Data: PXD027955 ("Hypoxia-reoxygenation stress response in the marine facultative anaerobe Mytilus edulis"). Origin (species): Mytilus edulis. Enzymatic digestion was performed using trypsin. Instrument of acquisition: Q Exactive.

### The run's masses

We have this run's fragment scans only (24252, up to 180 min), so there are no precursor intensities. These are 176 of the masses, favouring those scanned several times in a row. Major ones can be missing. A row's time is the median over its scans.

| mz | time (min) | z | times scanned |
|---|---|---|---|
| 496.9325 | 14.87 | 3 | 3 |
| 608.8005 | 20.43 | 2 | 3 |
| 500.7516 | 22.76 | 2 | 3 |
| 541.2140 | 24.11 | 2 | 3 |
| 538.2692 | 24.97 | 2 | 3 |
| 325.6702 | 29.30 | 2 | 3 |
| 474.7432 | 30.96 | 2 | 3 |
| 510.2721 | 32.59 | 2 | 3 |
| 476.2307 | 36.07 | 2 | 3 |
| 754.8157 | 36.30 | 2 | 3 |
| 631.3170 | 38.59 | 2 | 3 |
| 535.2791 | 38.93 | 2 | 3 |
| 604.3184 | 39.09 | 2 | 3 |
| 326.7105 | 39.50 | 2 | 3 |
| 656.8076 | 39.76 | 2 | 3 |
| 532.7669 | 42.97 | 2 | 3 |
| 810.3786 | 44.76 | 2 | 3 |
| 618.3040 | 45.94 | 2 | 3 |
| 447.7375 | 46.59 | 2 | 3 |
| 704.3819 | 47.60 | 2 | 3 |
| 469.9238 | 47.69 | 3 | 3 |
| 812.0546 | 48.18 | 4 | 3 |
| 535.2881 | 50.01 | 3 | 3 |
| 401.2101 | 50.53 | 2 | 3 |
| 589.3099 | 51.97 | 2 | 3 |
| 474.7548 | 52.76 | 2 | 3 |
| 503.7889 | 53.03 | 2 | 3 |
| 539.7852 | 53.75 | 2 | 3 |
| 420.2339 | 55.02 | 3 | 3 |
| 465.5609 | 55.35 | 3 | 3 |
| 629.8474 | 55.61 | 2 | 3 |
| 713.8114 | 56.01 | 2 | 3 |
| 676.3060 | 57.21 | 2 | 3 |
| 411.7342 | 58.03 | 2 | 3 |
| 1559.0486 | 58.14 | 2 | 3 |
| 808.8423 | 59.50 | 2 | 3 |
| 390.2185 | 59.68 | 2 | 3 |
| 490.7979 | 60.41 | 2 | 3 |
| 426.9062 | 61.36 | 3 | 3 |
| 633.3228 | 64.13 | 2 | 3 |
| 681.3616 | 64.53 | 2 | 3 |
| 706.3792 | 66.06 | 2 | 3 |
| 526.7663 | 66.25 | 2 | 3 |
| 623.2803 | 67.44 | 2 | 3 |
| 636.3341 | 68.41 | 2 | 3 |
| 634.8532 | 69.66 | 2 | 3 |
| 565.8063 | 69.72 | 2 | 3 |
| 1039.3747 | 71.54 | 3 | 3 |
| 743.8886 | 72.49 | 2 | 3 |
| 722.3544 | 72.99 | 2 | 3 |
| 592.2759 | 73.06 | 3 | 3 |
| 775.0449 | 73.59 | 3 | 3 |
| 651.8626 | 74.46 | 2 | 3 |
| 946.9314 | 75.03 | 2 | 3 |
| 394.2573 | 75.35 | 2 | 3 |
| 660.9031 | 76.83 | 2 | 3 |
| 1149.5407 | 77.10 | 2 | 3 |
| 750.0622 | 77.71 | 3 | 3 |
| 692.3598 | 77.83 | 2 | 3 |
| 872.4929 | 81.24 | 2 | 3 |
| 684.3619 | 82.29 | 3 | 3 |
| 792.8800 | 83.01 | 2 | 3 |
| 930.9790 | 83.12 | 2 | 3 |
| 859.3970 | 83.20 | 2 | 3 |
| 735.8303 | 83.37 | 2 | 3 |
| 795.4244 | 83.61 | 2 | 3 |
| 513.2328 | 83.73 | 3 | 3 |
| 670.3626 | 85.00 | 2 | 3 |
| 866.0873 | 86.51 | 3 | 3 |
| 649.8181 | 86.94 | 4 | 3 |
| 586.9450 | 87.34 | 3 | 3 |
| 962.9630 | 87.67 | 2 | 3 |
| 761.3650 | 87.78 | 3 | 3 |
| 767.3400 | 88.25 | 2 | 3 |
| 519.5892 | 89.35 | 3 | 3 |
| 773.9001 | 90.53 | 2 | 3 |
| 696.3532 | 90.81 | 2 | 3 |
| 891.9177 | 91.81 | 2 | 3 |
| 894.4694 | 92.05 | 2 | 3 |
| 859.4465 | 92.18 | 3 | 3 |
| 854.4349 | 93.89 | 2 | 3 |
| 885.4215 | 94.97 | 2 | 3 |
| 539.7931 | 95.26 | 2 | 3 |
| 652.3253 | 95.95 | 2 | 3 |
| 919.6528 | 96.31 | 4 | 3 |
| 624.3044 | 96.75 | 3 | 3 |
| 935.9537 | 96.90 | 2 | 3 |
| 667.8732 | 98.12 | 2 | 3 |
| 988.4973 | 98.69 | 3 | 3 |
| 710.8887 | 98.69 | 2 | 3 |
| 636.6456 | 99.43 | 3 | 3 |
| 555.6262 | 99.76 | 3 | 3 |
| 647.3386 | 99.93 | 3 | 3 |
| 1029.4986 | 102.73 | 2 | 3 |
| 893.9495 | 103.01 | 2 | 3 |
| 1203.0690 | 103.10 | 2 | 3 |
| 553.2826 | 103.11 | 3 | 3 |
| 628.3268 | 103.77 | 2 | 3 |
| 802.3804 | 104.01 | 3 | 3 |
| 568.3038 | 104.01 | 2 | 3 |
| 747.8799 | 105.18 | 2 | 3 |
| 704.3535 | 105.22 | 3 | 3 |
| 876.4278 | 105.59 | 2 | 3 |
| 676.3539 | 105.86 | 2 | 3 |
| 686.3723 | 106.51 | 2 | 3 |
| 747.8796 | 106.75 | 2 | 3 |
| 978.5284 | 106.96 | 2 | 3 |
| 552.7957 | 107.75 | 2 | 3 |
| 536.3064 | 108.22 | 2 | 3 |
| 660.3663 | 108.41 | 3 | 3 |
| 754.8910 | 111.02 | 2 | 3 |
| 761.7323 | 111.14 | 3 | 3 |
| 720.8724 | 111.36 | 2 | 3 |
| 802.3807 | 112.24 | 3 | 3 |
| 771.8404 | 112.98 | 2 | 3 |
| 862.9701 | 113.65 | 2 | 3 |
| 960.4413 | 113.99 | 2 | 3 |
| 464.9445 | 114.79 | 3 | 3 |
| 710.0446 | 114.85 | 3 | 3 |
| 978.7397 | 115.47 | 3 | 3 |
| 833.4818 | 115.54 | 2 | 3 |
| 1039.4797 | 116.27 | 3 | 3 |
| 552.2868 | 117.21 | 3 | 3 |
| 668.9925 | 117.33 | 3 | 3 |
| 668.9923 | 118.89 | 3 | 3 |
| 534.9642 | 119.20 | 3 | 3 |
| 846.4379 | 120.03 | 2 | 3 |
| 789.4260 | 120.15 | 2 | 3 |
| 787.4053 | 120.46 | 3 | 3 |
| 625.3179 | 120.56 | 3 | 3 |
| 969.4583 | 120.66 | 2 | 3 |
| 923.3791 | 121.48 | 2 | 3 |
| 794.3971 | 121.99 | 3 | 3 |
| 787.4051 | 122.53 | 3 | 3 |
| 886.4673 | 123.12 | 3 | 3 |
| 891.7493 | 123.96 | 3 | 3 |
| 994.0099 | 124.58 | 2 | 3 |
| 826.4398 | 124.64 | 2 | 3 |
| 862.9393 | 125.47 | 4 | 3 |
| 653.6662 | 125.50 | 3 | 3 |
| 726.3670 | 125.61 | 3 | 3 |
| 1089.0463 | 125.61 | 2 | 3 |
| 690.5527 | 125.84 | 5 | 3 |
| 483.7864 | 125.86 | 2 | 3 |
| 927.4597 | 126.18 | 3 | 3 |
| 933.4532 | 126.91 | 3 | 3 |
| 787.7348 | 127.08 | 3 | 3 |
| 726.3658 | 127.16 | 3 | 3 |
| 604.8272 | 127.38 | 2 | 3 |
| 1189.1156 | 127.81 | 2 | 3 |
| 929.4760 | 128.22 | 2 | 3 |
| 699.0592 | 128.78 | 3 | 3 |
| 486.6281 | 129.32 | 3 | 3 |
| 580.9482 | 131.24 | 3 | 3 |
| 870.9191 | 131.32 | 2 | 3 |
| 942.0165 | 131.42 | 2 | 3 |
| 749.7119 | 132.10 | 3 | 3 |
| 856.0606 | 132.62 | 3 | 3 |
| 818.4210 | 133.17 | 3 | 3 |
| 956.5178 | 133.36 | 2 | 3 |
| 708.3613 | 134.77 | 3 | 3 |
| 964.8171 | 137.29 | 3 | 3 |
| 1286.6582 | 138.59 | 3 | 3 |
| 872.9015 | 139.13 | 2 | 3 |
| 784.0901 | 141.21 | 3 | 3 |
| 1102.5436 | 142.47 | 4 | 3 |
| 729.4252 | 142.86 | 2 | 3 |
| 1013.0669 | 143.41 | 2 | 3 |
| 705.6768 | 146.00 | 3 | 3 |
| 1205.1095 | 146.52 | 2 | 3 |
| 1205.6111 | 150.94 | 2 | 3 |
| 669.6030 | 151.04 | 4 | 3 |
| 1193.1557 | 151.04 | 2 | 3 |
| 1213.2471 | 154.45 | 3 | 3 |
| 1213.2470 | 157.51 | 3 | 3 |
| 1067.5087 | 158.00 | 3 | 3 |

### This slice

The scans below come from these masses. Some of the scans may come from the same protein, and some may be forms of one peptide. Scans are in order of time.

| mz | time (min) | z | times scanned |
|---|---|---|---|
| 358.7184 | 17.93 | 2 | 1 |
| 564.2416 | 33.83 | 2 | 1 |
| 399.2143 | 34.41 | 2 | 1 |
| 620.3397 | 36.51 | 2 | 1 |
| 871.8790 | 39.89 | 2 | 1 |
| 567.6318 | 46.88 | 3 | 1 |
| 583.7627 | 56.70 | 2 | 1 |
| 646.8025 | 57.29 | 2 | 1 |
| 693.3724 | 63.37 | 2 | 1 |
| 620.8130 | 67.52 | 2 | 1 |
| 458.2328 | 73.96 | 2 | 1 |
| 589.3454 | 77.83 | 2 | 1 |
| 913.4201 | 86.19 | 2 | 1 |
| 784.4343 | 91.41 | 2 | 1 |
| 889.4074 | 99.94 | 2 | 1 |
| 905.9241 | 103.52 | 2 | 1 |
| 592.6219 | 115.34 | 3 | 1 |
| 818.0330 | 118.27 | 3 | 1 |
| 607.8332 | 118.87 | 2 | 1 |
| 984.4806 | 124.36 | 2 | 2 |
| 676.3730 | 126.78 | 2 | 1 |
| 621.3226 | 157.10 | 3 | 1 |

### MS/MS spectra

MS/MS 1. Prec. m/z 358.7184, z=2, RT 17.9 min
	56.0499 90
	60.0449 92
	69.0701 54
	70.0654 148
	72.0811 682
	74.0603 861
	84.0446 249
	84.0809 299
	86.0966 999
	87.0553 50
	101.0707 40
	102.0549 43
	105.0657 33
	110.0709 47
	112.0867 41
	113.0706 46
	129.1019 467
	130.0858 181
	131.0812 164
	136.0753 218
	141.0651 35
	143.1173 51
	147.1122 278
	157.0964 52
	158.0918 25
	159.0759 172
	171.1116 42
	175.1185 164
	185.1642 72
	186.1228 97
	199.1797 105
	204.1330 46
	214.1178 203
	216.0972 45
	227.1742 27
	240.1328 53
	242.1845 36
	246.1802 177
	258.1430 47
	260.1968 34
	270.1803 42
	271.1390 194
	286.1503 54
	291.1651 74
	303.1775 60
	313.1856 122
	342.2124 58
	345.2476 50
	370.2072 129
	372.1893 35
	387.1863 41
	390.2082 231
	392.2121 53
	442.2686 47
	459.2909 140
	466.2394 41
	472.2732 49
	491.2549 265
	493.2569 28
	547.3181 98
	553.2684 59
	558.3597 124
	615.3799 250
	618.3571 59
Interpretation: TGVNVVK
Est. probability: 99%
Other possibilities: none in contention
Fragment ions: 147.1122 y_1; 246.1802 y_2; 345.2476 y_3; 459.2909 y_4; 558.3597 y_5; 615.3799 y_6; 159.0759 b_2; 258.1430 b_3; 372.1893 b_4; 129.1019 y_1-H2O; 130.0858 y_1-NH3; 442.2686 y_4-NH3; 141.0651 b_2-H2O; 240.1328 b_3-H2O; 74.0603 a_1; 131.0812 a_2; 271.1390 internal GVN; 313.1856 internal VNV; 370.2072 internal GVNV; 72.0811 V immonium; 84.0809 K-NH3 immonium; 87.0553 N immonium

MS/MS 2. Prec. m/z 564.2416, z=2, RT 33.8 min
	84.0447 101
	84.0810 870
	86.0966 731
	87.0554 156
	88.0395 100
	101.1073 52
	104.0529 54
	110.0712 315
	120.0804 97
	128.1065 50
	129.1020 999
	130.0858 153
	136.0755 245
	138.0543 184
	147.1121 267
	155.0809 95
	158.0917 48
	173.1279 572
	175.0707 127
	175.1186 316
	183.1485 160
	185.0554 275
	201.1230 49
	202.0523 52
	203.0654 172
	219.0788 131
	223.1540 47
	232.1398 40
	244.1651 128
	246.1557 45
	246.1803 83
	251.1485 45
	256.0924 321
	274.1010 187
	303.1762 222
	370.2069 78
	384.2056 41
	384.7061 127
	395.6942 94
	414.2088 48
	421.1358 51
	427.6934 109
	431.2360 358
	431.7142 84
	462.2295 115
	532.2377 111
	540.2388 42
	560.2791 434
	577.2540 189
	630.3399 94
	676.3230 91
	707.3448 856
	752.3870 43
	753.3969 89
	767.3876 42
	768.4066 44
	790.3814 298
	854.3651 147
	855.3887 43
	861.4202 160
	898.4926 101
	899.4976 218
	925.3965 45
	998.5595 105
Interpretation: DSAM(ox)FEQGAR
Est. probability: 99%
Other possibilities: none in contention
Fragment ions: 175.1186 y_1; 246.1557 y_2; 303.1762 y_3; 431.2360 y_4; 560.2791 y_5; 707.3448 y_6; 427.6934 y_7++; 203.0654 b_2; 274.1010 b_3; 421.1358 b_4; 158.0917 y_1-NH3; 414.2088 y_4-NH3; 790.3814 y_7-CH4SO; 395.6942 y_7-CH4SO++; 861.4202 y_8-CH4SO; 185.0554 b_2-H2O; 256.0924 b_3-H2O; 88.0395 a_1; 175.0707 a_2; 84.0447 E-H2O immonium; 104.0529 M immonium; 120.0804 F immonium

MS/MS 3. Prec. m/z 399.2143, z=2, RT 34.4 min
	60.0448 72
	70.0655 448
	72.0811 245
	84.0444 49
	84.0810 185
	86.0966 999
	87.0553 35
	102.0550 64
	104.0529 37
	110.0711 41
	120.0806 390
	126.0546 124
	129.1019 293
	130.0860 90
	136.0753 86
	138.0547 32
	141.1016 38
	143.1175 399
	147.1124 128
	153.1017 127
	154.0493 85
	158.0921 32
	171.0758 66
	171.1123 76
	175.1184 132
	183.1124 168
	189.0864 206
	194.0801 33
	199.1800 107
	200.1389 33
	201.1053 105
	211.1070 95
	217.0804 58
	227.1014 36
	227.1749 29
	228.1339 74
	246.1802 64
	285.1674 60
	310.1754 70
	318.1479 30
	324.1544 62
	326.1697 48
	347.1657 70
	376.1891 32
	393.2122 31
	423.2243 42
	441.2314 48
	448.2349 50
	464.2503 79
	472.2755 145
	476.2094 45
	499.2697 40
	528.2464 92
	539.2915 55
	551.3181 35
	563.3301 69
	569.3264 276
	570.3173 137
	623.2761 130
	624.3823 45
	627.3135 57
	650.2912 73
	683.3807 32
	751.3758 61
Interpretation: GLVAM(ox)YK
Est. probability: 95%
Other possibilities: none in contention
Fragment ions: 147.1124 y_1; 310.1754 y_2; 528.2464 y_4; 627.3135 y_5; 171.1123 b_2; 129.1019 y_1-H2O; 130.0860 y_1-NH3; 393.2122 y_3-CH4SO; 464.2503 y_4-CH4SO; 153.1017 b_2-H2O; 143.1175 a_2; 318.1479 internal VAM(ox); 72.0811 V immonium; 84.0810 K-NH3 immonium; 86.0966 L/I immonium; 104.0529 M immonium; 136.0753 Y immonium

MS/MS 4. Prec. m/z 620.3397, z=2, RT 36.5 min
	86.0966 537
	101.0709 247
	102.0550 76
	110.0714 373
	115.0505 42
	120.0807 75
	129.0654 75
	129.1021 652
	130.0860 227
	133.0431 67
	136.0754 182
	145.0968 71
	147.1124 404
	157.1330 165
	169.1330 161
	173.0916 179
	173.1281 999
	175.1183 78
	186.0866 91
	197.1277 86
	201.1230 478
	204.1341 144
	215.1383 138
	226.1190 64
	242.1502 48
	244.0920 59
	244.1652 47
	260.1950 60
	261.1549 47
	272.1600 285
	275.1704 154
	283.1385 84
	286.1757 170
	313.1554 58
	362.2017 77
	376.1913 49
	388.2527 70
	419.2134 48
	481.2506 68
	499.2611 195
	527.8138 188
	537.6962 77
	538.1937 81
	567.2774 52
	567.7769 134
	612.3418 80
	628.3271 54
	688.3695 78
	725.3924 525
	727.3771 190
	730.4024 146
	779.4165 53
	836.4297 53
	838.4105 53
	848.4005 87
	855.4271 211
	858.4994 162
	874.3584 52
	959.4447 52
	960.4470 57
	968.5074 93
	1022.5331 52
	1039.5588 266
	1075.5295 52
Interpretation: TVAIQDIHTNK
Est. probability: 99%
Other possibilities: none in contention
Fragment ions: 147.1124 y_1; 261.1549 y_2; 362.2017 y_3; 499.2611 y_4; 612.3418 y_5; 727.3771 y_6; 855.4271 y_7; 968.5074 y_8; 1039.5588 y_9; 201.1230 b_2; 272.1600 b_3; 628.3271 b_6; 129.1021 y_1-H2O; 130.0860 y_1-NH3; 481.2506 y_4-H2O; 838.4105 y_7-NH3; 419.2134 y_7-H2O++; 1022.5331 y_9-NH3; 173.1281 a_2; 244.1652 a_3; 242.1502 internal IQ; 244.0920 internal QD; 86.0966 L/I immonium; 101.0709 Q immonium; 110.0714 H immonium

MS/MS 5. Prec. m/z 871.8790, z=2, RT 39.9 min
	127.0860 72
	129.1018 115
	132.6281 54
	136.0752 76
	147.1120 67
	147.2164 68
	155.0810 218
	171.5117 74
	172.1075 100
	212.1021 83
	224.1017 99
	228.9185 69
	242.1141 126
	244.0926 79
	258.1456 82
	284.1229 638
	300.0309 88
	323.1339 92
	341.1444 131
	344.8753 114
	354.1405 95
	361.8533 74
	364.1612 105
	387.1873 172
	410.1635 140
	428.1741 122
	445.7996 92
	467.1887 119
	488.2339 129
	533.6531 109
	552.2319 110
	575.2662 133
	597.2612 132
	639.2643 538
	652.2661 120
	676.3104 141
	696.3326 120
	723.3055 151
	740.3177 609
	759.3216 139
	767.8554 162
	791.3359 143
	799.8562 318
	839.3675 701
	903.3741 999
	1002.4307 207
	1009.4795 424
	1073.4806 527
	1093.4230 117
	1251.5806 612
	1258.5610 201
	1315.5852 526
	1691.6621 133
Interpretation: SGPGEGGQAVYTSM(ox)EEK
Est. probability: 99%
Other possibilities: none in contention
Fragment ions: 147.1120 y_1; 552.2319 y_4; 639.2643 y_5; 740.3177 y_6; 903.3741 y_7; 1002.4307 y_8; 1073.4806 y_9; 1258.5610 y_11; 1315.5852 y_12; 799.8562 y_15++; 242.1141 b_3; 428.1741 b_5; 129.1018 y_1-H2O; 258.1456 y_2-H2O; 387.1873 y_3-H2O; 488.2339 y_4-CH4SO; 575.2662 y_5-CH4SO; 676.3104 y_6-CH4SO; 1009.4795 y_9-CH4SO; 1251.5806 y_12-CH4SO; 767.8554 y_15-CH4SO++; 791.3359 y_15-NH3++; 224.1017 b_3-H2O; 410.1635 b_5-H2O; 467.1887 b_6-H2O; 652.2661 b_8-H2O; 723.3055 b_9-H2O; 127.0860 internal GP-CO; 155.0810 internal GP; 212.1021 internal GPG; 244.0926 internal GEG; 284.1229 internal PGE; 341.1444 internal GPGE; 136.0752 Y immonium

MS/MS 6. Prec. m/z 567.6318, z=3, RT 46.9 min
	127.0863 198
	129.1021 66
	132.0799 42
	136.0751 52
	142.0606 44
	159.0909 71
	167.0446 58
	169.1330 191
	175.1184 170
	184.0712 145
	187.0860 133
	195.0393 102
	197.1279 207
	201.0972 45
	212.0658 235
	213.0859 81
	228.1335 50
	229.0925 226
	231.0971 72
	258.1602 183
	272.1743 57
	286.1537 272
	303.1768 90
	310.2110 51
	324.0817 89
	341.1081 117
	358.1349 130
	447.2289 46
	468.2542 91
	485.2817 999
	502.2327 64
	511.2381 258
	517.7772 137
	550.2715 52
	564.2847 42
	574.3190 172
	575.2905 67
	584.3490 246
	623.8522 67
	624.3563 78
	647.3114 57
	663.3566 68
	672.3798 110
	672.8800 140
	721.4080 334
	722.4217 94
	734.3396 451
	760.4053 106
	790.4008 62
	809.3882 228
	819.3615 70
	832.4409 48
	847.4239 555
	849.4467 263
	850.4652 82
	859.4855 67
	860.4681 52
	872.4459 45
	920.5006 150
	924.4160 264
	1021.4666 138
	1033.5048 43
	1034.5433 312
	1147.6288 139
Interpretation: NNEPVINAQHVPVNR
Est. probability: 99%
Other possibilities: none in contention
Fragment ions: 175.1184 y_1; 485.2817 y_4; 584.3490 y_5; 721.4080 y_6; 920.5006 y_8; 1034.5433 y_9; 517.7772 y_9++; 1147.6288 y_10; 574.3190 y_10++; 623.8522 y_11++; 672.3798 y_12++; 229.0925 b_2; 358.1349 b_3; 468.2542 y_4-NH3; 832.4409 y_7-NH3; 212.0658 b_2-NH3; 341.1081 b_3-NH3; 550.2715 b_10-H2O++; 201.0972 a_2; 169.1330 internal PV-CO; 197.1279 internal PV; 228.1335 internal IN; 310.2110 internal PVI; 624.3563 y_11++ isotope; 672.8800 y_12++ isotope
Another precursor seems to contribute: VWISNTEQR, charge 2, m/z 566.79; its peaks: 286.1537 b_2; 303.1768 y_2; 647.3114 y_5; 734.3396 y_6; 847.4239 y_7; 1033.5048 y_8

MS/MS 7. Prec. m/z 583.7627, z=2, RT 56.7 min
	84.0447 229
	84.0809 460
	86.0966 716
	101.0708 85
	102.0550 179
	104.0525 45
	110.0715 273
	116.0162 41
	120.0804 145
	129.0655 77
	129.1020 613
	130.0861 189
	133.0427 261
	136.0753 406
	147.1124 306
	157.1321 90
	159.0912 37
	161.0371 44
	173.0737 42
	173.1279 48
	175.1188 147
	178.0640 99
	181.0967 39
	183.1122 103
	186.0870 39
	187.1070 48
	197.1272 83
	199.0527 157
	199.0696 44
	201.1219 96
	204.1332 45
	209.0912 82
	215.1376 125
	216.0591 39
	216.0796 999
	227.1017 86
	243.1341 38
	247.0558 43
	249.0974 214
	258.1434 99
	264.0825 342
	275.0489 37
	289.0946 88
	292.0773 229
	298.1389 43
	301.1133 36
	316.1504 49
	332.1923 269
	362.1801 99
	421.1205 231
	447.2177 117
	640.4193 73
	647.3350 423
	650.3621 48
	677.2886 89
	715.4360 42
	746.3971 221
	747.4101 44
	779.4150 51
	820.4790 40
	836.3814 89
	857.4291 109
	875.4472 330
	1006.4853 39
Interpretation: C(cam)MEVSLDGQK
Est. probability: 99%
Other possibilities: none in contention
Fragment ions: 147.1124 y_1; 332.1923 y_3; 447.2177 y_4; 647.3350 y_6; 746.3971 y_7; 875.4472 y_8; 1006.4853 y_9; 292.0773 b_2; 421.1205 b_3; 129.1020 y_1-H2O; 130.0861 y_1-NH3; 258.1434 y_2-NH3; 857.4291 y_8-H2O; 133.0427 a_1; 264.0825 a_2; 298.1389 internal EVS-H2O; 301.1133 internal DGQ; 316.1504 internal EVS; 84.0447 E-H2O immonium; 84.0809 K-NH3 immonium; 86.0966 L/I immonium; 101.0708 Q immonium; 102.0550 E immonium; 104.0525 M immonium

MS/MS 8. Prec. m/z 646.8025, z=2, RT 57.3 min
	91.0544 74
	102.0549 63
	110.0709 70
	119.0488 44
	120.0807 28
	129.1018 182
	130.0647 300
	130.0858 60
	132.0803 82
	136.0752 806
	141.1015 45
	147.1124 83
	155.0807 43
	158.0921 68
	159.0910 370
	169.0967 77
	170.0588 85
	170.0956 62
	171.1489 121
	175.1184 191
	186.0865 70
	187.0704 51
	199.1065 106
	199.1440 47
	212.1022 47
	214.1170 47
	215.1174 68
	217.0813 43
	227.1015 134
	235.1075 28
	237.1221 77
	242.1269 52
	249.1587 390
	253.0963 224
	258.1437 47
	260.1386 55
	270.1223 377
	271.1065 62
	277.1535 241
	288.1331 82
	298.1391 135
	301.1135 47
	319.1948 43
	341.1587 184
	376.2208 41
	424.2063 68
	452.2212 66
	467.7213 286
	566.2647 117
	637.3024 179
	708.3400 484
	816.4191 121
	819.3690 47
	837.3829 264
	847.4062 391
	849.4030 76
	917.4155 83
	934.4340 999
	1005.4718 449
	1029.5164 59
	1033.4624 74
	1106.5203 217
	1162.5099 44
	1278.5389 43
Interpretation: WTAPEAANYNR
Est. probability: 99%
Other possibilities: none in contention
Fragment ions: 175.1184 y_1; 452.2212 y_3; 566.2647 y_4; 637.3024 y_5; 708.3400 y_6; 837.3829 y_7; 934.4340 y_8; 467.7213 y_8++; 1005.4718 y_9; 1106.5203 y_10; 288.1331 b_2; 158.0921 y_1-NH3; 819.3690 y_7-H2O; 917.4155 y_8-NH3; 270.1223 b_2-H2O; 341.1587 b_3-H2O; 260.1386 a_2; 141.1015 internal AP-CO; 169.0967 internal AP; 186.0865 internal AN; 199.1065 internal PE-CO; 227.1015 internal PE; 298.1391 internal APE; 102.0549 E immonium; 136.0752 Y immonium; 159.0910 W immonium

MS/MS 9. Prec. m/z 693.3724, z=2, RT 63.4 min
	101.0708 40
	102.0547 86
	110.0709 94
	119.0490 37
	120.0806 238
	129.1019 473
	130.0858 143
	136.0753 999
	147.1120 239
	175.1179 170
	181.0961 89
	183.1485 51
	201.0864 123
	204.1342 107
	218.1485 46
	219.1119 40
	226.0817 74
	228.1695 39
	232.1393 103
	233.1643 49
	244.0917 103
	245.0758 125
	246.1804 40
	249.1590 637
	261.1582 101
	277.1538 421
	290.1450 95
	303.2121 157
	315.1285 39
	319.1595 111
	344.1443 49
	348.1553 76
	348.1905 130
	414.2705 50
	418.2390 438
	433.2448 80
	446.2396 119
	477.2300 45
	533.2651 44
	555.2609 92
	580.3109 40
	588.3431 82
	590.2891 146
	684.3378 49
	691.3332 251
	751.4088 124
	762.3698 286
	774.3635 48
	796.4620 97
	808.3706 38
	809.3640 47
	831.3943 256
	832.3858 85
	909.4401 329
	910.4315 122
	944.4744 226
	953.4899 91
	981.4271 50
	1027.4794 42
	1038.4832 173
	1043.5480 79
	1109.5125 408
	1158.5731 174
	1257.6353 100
Interpretation: KVDVLGIQGEDGR
Est. probability: 90%
Other possibilities: none in contention
Fragment ions: 175.1179 y_1; 232.1393 y_2; 774.3635 y_7; 831.3943 y_8; 944.4744 y_9; 1043.5480 y_10; 1158.5731 y_11; 1257.6353 y_12; 228.1695 b_2; 101.0708 Q immonium; 102.0547 E immonium

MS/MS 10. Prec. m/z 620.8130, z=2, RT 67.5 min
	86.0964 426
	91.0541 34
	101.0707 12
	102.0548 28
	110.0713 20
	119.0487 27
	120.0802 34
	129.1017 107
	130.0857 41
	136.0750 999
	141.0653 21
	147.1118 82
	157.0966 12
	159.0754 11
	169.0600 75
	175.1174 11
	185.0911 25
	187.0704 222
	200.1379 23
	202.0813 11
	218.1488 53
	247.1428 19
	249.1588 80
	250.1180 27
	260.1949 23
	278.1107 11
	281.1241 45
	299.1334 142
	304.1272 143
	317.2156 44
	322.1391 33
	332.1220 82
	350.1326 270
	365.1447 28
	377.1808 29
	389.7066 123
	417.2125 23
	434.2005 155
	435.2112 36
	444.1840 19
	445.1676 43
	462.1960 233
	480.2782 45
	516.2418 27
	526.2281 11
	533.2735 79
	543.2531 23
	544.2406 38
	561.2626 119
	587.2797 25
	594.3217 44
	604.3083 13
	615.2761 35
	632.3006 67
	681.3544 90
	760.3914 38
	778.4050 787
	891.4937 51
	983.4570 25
Interpretation: EGYIPSNYVAK
Est. probability: 99%
Other possibilities: none in contention
Fragment ions: 147.1118 y_1; 218.1488 y_2; 317.2156 y_3; 480.2782 y_4; 594.3217 y_5; 681.3544 y_6; 778.4050 y_7; 389.7066 y_7++; 891.4937 y_8; 187.0704 b_2; 350.1326 b_3; 129.1017 y_1-H2O; 130.0857 y_1-NH3; 200.1379 y_2-H2O; 760.3914 y_7-H2O; 169.0600 b_2-H2O; 332.1220 b_3-H2O; 102.0548 a_1; 159.0754 a_2; 322.1391 a_3; 157.0966 internal PS-CO; 185.0911 internal PS; 202.0813 internal SN; 250.1180 internal NY-CO; 278.1107 internal NY; 281.1241 internal PSN-H2O; 299.1334 internal PSN; 365.1447 internal SNY; 377.1808 internal NYV; 462.1960 internal PSNY; 561.2626 internal PSNYV; 632.3006 internal PSNYVA; 86.0964 L/I immonium; 136.0750 Y immonium

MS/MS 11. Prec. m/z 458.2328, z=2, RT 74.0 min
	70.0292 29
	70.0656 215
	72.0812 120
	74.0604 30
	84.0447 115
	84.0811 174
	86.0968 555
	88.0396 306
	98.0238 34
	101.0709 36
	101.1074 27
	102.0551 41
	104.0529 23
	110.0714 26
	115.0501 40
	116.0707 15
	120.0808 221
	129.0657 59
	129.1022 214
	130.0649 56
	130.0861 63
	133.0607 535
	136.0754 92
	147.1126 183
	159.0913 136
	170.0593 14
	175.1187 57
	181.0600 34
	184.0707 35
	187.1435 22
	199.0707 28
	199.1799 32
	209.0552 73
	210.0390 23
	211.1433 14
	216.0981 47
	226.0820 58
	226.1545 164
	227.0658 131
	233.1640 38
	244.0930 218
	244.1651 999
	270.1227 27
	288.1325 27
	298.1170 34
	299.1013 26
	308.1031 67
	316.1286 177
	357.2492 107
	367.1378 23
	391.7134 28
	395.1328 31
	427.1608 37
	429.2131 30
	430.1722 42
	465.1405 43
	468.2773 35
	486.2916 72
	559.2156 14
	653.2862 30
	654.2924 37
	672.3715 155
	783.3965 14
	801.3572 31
Interpretation: DQWEIPK
Est. probability: 99%
Other possibilities: none in contention
Fragment ions: 147.1126 y_1; 244.1651 y_2; 357.2492 y_3; 486.2916 y_4; 672.3715 y_5; 244.0930 b_2; 430.1722 b_3; 559.2156 b_4; 129.1022 y_1-H2O; 130.0861 y_1-NH3; 226.1545 y_2-H2O; 468.2773 y_4-H2O; 783.3965 y_6-NH3; 391.7134 y_6-H2O++; 226.0820 b_2-H2O; 227.0658 b_2-NH3; 654.2924 b_5-H2O; 88.0396 a_1; 216.0981 a_2; 211.1433 internal IP; 288.1325 internal WE-CO; 298.1170 internal WE-H2O; 316.1286 internal WE; 429.2131 internal WEI; 70.0656 P immonium; 84.0447 E-H2O immonium; 84.0811 K-NH3 immonium; 86.0968 L/I immonium; 101.0709 Q immonium; 101.1074 K immonium; 102.0551 E immonium; 159.0913 W immonium

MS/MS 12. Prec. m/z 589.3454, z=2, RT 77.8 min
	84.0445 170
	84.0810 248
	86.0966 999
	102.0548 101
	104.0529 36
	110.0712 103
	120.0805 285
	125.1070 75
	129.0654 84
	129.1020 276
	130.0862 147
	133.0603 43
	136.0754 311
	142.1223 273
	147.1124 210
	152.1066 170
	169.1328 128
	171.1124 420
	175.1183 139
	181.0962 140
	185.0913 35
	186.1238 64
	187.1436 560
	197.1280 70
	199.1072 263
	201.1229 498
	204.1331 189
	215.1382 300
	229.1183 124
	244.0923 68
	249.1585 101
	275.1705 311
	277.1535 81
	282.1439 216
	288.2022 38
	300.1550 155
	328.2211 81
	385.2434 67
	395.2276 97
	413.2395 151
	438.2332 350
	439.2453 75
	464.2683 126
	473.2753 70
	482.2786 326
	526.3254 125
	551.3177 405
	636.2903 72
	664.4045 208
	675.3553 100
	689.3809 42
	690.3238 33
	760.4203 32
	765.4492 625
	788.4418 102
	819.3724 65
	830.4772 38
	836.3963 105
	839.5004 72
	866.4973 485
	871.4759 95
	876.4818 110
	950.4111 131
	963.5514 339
Interpretation: LTPTTILYAGK
Est. probability: 99%
Other possibilities: none in contention
Fragment ions: 147.1124 y_1; 204.1331 y_2; 275.1705 y_3; 438.2332 y_4; 551.3177 y_5; 664.4045 y_6; 765.4492 y_7; 866.4973 y_8; 963.5514 y_9; 482.2786 y_9++; 215.1382 b_2; 413.2395 b_4; 129.1020 y_1-H2O; 130.0862 y_1-NH3; 186.1238 y_2-H2O; 473.2753 y_9-H2O++; 197.1280 b_2-H2O; 395.2276 b_4-H2O; 187.1436 a_2; 385.2434 a_4; 129.0654 internal AG; 171.1124 internal TP-CO; 181.0962 internal TP-H2O; 199.1072 internal TP; 249.1585 internal LY-CO; 277.1535 internal LY; 282.1439 internal TPT-H2O; 300.1550 internal TPT; 328.2211 internal TIL; 526.3254 internal PTTIL; 689.3809 internal PTTILY; 84.0810 K-NH3 immonium; 86.0966 L/I immonium; 136.0754 Y immonium

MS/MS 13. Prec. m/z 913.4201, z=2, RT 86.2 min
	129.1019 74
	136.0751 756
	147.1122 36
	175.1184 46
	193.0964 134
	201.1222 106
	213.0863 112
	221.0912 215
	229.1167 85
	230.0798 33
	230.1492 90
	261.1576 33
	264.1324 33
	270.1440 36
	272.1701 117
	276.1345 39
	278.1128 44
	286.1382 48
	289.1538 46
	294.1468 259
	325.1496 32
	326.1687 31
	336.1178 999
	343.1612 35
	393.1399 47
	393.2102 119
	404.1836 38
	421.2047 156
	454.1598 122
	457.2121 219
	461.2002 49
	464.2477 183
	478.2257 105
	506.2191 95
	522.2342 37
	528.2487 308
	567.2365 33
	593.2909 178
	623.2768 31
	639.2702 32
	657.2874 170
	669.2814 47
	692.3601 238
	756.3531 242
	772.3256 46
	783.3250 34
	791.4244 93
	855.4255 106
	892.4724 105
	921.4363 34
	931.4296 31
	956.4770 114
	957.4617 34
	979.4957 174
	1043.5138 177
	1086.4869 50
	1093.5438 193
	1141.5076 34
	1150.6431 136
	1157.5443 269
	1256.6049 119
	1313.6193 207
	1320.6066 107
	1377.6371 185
Interpretation: YGDLGYNSTVVEAYM(ox)K
Est. probability: 99%
Other possibilities: none in contention
Fragment ions: 147.1122 y_1; 294.1468 y_2; 457.2121 y_3; 528.2487 y_4; 657.2874 y_5; 756.3531 y_6; 855.4255 y_7; 956.4770 y_8; 1043.5138 y_9; 1157.5443 y_10; 1320.6066 y_11; 1377.6371 y_12; 221.0912 b_2; 336.1178 b_3; 506.2191 b_5; 669.2814 b_6; 783.3250 b_7; 129.1019 y_1-H2O; 230.1492 y_2-CH4SO; 276.1345 y_2-H2O; 393.2102 y_3-CH4SO; 464.2477 y_4-CH4SO; 593.2909 y_5-CH4SO; 639.2702 y_5-H2O; 692.3601 y_6-CH4SO; 791.4244 y_7-CH4SO; 892.4724 y_8-CH4SO; 1093.5438 y_10-CH4SO; 1256.6049 y_11-CH4SO; 193.0964 a_2; 478.2257 a_5; 201.1222 internal TV; 229.1167 internal DL; 278.1128 internal YN; 286.1382 internal GDL; 343.1612 internal GDLG; 136.0751 Y immonium

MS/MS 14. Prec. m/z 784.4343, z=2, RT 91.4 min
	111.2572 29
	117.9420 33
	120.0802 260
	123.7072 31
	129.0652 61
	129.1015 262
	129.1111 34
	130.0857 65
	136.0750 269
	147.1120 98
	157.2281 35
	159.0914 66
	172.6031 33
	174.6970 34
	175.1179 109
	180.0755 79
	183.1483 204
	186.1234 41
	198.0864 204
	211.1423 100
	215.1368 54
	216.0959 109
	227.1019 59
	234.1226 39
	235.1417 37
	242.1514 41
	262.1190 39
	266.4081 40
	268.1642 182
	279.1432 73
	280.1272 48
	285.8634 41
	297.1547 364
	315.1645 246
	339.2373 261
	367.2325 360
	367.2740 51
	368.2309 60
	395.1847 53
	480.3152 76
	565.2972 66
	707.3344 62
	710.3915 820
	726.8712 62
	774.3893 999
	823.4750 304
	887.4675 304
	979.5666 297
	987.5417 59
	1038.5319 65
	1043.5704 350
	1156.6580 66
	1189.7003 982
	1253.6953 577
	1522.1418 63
Interpretation: QSVPLGVIPLGAM(ox)NR
Est. probability: 99%
Other possibilities: none in contention
Fragment ions: 175.1179 y_1; 774.3893 y_7; 887.4675 y_8; 1043.5704 y_10; 1156.6580 y_11; 1253.6953 y_12; 216.0959 b_2; 315.1645 b_3; 710.3915 y_7-CH4SO; 823.4750 y_8-CH4SO; 979.5666 y_10-CH4SO; 1189.7003 y_12-CH4SO; 198.0864 b_2-H2O; 297.1547 b_3-H2O; 395.1847 b_4-NH3; 565.2972 b_6-NH3; 268.1642 internal PLG; 367.2325 internal VPLG; 480.3152 internal PLGVI; 129.1111 R immonium

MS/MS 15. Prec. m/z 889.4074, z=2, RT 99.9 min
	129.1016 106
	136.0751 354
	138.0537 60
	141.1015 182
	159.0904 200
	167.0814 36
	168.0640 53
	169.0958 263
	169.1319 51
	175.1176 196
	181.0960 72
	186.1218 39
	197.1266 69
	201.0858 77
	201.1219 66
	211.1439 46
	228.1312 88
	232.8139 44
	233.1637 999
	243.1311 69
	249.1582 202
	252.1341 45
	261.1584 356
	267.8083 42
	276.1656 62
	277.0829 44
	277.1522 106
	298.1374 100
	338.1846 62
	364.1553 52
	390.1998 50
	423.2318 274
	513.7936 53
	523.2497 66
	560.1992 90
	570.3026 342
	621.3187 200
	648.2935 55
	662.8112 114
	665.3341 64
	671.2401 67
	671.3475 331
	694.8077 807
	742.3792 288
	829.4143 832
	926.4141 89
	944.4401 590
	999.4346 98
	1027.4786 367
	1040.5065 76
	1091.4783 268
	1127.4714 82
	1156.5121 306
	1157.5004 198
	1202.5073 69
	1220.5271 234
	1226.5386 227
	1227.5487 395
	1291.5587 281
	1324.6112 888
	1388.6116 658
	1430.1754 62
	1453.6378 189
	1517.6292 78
Interpretation: no peptide assigned

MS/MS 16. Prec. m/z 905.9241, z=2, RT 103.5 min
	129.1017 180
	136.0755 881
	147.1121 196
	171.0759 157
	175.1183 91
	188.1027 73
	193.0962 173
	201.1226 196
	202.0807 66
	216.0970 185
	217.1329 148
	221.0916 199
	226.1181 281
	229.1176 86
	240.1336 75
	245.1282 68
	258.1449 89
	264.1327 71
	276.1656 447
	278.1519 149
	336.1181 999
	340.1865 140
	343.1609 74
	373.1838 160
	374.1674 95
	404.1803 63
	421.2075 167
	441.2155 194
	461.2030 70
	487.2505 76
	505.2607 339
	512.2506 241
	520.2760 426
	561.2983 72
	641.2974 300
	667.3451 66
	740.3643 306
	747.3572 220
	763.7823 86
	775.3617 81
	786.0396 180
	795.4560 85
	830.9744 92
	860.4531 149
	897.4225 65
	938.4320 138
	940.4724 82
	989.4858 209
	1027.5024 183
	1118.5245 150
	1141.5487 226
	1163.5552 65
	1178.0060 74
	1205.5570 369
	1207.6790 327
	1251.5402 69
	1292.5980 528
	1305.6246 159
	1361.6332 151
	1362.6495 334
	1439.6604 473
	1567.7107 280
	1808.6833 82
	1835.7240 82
Interpretation: YGDLGYNSTVVEAYMK isolated at M+1
Est. probability: 99%
Other possibilities: none in contention
Fragment ions: 147.1121 y_1; 278.1519 y_2; 441.2155 y_3; 512.2506 y_4; 641.2974 y_5; 740.3643 y_6; 940.4724 y_8; 1027.5024 y_9; 1141.5487 y_10; 1361.6332 y_12; 221.0916 b_2; 336.1181 b_3; 129.1017 y_1-H2O; 505.2607 y_9-H2O++; 193.0962 a_2; 343.1609 internal GDLG; 136.0755 Y immonium

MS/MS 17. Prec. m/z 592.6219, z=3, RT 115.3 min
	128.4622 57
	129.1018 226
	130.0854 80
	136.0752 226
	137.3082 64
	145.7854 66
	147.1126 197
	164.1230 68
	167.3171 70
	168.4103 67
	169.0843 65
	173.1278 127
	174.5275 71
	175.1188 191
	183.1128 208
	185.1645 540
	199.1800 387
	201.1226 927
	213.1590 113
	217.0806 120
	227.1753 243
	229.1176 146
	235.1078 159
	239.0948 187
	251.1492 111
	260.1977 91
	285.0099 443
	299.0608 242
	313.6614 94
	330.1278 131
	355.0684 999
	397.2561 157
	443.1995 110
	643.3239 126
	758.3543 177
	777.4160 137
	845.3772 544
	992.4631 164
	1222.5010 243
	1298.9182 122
Interpretation: EVILVDDFSDMDHLK
Est. probability: 99%
Other possibilities: none in contention
Fragment ions: 147.1126 y_1; 260.1977 y_2; 397.2561 y_3; 643.3239 y_5; 758.3543 y_6; 845.3772 y_7; 992.4631 y_8; 1222.5010 y_10; 229.1176 b_2; 129.1018 y_1-H2O; 130.0854 y_1-NH3; 201.1226 a_2; 330.1278 internal VDD

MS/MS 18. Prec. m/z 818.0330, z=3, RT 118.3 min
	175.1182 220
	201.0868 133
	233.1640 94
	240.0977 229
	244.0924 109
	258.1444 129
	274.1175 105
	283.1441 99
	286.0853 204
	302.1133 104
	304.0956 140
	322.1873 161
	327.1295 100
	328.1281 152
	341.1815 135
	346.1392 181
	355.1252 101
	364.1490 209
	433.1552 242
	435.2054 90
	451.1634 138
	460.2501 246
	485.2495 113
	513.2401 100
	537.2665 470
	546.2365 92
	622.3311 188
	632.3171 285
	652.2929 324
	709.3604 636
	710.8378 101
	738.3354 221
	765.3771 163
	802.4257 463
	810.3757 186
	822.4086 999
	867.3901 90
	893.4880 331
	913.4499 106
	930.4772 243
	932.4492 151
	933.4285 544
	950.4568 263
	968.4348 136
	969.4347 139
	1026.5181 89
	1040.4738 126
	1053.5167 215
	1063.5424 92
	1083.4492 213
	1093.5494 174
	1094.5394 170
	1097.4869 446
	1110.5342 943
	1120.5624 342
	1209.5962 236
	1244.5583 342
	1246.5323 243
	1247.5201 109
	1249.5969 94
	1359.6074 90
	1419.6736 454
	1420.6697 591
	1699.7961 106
Interpretation: none found

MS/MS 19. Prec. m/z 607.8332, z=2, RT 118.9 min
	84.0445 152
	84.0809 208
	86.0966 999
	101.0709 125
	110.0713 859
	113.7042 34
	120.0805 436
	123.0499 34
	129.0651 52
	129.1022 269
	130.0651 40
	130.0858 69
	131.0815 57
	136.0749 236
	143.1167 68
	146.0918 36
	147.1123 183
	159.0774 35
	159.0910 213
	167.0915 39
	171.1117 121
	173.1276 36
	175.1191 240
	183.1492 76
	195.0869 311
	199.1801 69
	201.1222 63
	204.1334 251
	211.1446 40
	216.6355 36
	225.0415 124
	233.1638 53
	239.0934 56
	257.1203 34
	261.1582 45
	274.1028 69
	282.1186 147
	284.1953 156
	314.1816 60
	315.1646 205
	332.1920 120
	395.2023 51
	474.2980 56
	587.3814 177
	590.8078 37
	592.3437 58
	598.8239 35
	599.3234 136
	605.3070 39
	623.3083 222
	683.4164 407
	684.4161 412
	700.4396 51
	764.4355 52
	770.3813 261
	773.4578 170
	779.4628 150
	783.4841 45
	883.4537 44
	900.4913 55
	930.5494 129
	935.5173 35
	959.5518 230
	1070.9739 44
Interpretation: HGSLLDFLQGK
Est. probability: 90%
Other possibilities: none in contention
Fragment ions: 147.1123 y_1; 204.1334 y_2; 332.1920 y_3; 592.3437 y_5; 195.0869 b_2; 282.1186 b_3; 395.2023 b_4; 623.3083 b_6; 770.3813 b_7; 129.1022 y_1-H2O; 130.0858 y_1-NH3; 314.1816 y_3-H2O; 315.1646 y_3-NH3; 605.3070 b_6-H2O; 167.0915 a_2; 598.8239 p-H2O++; 173.1276 internal SL-CO; 201.1222 internal SL; 233.1638 internal FL-CO; 261.1582 internal FL; 84.0445 Q-NH3 immonium; 84.0809 K-NH3 immonium; 86.0966 L/I immonium; 101.0709 Q immonium; 110.0713 H immonium; 120.0805 F immonium

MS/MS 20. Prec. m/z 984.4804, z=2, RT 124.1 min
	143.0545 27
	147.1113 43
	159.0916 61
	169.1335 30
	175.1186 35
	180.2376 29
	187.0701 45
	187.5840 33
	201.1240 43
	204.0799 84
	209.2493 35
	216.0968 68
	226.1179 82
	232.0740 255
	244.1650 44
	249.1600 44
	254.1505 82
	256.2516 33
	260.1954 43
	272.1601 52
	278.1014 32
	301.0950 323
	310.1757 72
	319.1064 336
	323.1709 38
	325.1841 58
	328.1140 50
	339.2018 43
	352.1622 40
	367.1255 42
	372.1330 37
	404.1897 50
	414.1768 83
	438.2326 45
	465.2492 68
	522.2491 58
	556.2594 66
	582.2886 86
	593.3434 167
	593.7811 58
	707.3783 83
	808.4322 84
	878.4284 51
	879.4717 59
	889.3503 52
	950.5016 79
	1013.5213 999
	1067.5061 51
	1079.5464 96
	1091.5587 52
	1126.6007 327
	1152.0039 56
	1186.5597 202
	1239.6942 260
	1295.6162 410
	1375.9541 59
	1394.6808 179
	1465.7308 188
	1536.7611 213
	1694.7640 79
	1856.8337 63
Interpretation: C(cam)ASIAAVSEEAATNWFIK
Est. probability: 99%
Other possibilities: none in contention
Fragment ions: 147.1113 y_1; 260.1954 y_2; 593.3434 y_4; 707.3783 y_5; 808.4322 y_6; 879.4717 y_7; 950.5016 y_8; 1079.5464 y_9; 1295.6162 y_11; 1394.6808 y_12; 1465.7308 y_13; 1536.7611 y_14; 232.0740 b_2; 319.1064 b_3; 301.0950 b_3-H2O; 414.1768 b_4-H2O; 556.2594 b_6-H2O; 204.0799 a_2; 201.1240 internal SI; 216.0968 internal TN; 254.1505 internal ASI-H2O; 272.1601 internal ASI; 159.0916 W immonium

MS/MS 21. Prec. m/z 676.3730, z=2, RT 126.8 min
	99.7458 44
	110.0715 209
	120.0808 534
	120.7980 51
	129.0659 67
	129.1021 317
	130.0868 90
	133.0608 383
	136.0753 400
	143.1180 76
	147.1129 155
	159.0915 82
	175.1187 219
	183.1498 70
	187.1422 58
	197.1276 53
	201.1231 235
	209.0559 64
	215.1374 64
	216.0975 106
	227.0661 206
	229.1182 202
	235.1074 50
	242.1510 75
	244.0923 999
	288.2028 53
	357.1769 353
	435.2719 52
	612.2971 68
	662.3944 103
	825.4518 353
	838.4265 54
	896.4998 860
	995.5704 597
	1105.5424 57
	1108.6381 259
Interpretation: DQLVAYNIFLR
Est. probability: 99%
Other possibilities: none in contention
Fragment ions: 175.1187 y_1; 288.2028 y_2; 435.2719 y_3; 662.3944 y_5; 825.4518 y_6; 896.4998 y_7; 995.5704 y_8; 1108.6381 y_9; 244.0923 b_2; 357.1769 b_3; 227.0661 b_2-NH3; 216.0975 a_2; 235.1074 internal AY; 242.1510 internal QL; 120.0808 F immonium; 136.0753 Y immonium

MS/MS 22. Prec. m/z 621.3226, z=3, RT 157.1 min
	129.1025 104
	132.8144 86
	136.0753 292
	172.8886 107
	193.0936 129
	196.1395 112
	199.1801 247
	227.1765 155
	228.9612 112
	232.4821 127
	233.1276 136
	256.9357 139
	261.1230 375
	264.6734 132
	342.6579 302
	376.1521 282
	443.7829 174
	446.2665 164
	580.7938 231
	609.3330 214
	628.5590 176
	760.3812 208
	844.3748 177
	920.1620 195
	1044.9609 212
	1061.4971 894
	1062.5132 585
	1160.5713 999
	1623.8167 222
Interpretation: no reliable match

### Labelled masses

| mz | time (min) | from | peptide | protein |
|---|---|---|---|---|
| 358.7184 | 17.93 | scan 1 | TGVNVVK | Polypeptide N-acetylgalactosaminyltransferase (A0A8S3RZH6) |
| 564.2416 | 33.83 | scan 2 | DSAM(ox)FEQGAR | Isocitrate dehydrogenase [NAD] subunit, mitochondrial (A0A8S3Q4Y3) |
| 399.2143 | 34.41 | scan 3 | GLVAM(ox)YK | NADH dehydrogenase [ubiquinone] 1 beta subcomplex subunit 10 (A0A8S3SAQ3) |
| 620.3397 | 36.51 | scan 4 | TVAIQDIHTNK | a variant or close relative of Uncharacterized protein (A0A8S3QH95) |
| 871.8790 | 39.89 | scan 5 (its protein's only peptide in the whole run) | SGPGEGGQAVYTSM(ox)EEK | Polypeptide N-acetylgalactosaminyltransferase (A0A8S3T3A1) (rests on one peptide) |
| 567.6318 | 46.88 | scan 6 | NNEPVINAQHVPVNR | Polypeptide N-acetylgalactosaminyltransferase (A0A8S3RZH6) |
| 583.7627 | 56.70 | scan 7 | C(cam)MEVSLDGQK | Polypeptide N-acetylgalactosaminyltransferase (A0A8S3RZH6) |
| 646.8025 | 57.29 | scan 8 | WTAPEAANYNR | Tyrosine-protein kinase (A0A8S3VDI7) |
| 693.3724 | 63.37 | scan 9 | KVDVLGIQGEDGR | Acylglycerol kinase, mitochondrial (A0A8S3TDP1) |
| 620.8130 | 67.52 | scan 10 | EGYIPSNYVAK | Tyrosine-protein kinase (A0A8S3VDI7) |
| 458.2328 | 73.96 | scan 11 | DQWEIPK | Tyrosine-protein kinase (A0A8S3VDI7) |
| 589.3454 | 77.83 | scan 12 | LTPTTILYAGK | Protein-serine/threonine kinase (A0A8S3V0Z1) |
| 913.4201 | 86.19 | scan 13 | YGDLGYNSTVVEAYM(ox)K | NADH dehydrogenase [ubiquinone] 1 beta subcomplex subunit 10 (A0A8S3SAQ3) |
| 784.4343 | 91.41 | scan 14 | QSVPLGVIPLGAM(ox)NR | Acylglycerol kinase, mitochondrial (A0A8S3TDP1) |
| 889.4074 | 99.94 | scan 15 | no label | - |
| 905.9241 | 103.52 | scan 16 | YGDLGYNSTVVEAYMK isolated at M+1 | NADH dehydrogenase [ubiquinone] 1 beta subcomplex subunit 10 (A0A8S3SAQ3) |
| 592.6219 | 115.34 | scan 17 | EVILVDDFSDMDHLK | Polypeptide N-acetylgalactosaminyltransferase (A0A8S3RZH6) |
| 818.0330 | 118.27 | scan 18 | no label | - |
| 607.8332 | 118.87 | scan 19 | HGSLLDFLQGK | Tyrosine-protein kinase (A0A8S3VDI7) |
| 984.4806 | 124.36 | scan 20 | C(cam)ASIAAVSEEAATNWFIK | NADH dehydrogenase [ubiquinone] 1 beta subcomplex subunit 10 (A0A8S3SAQ3) |
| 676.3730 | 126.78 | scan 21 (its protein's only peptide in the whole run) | DQLVAYNIFLR | G-protein coupled receptors family 1 profile domain-containing protein (A0A8S3TL03) (rests on one peptide) |
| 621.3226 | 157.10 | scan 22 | no label | - |

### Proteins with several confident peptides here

- Scans 1, 6, 7 and 17: 4 peptides of Polypeptide N-acetylgalactosaminyltransferase (MEDL_27625, A0A8S3RZH6). These scans cover residues 48-62, 235-249, 783-789 and 948-957 of its 978 residues.
- Scans 3, 13, 16 and 20: 3 peptides of NADH dehydrogenase [ubiquinone] 1 beta subcomplex subunit 10 (MEDL_31146, A0A8S3SAQ3). These scans cover residues 15-21 and 106-139 of its 155 residues.
- Scans 8, 10, 11 and 19: 4 peptides of Tyrosine-protein kinase (MEDL_67357, A0A8S3VDI7). These scans cover residues 119-129, 247-253, 333-343 and 417-427 of its 523 residues.
- Scans 9 and 14: 2 peptides of Acylglycerol kinase, mitochondrial (MEDL_42072, A0A8S3TDP1). These scans cover residues 150-164 and 194-206 of its 432 residues.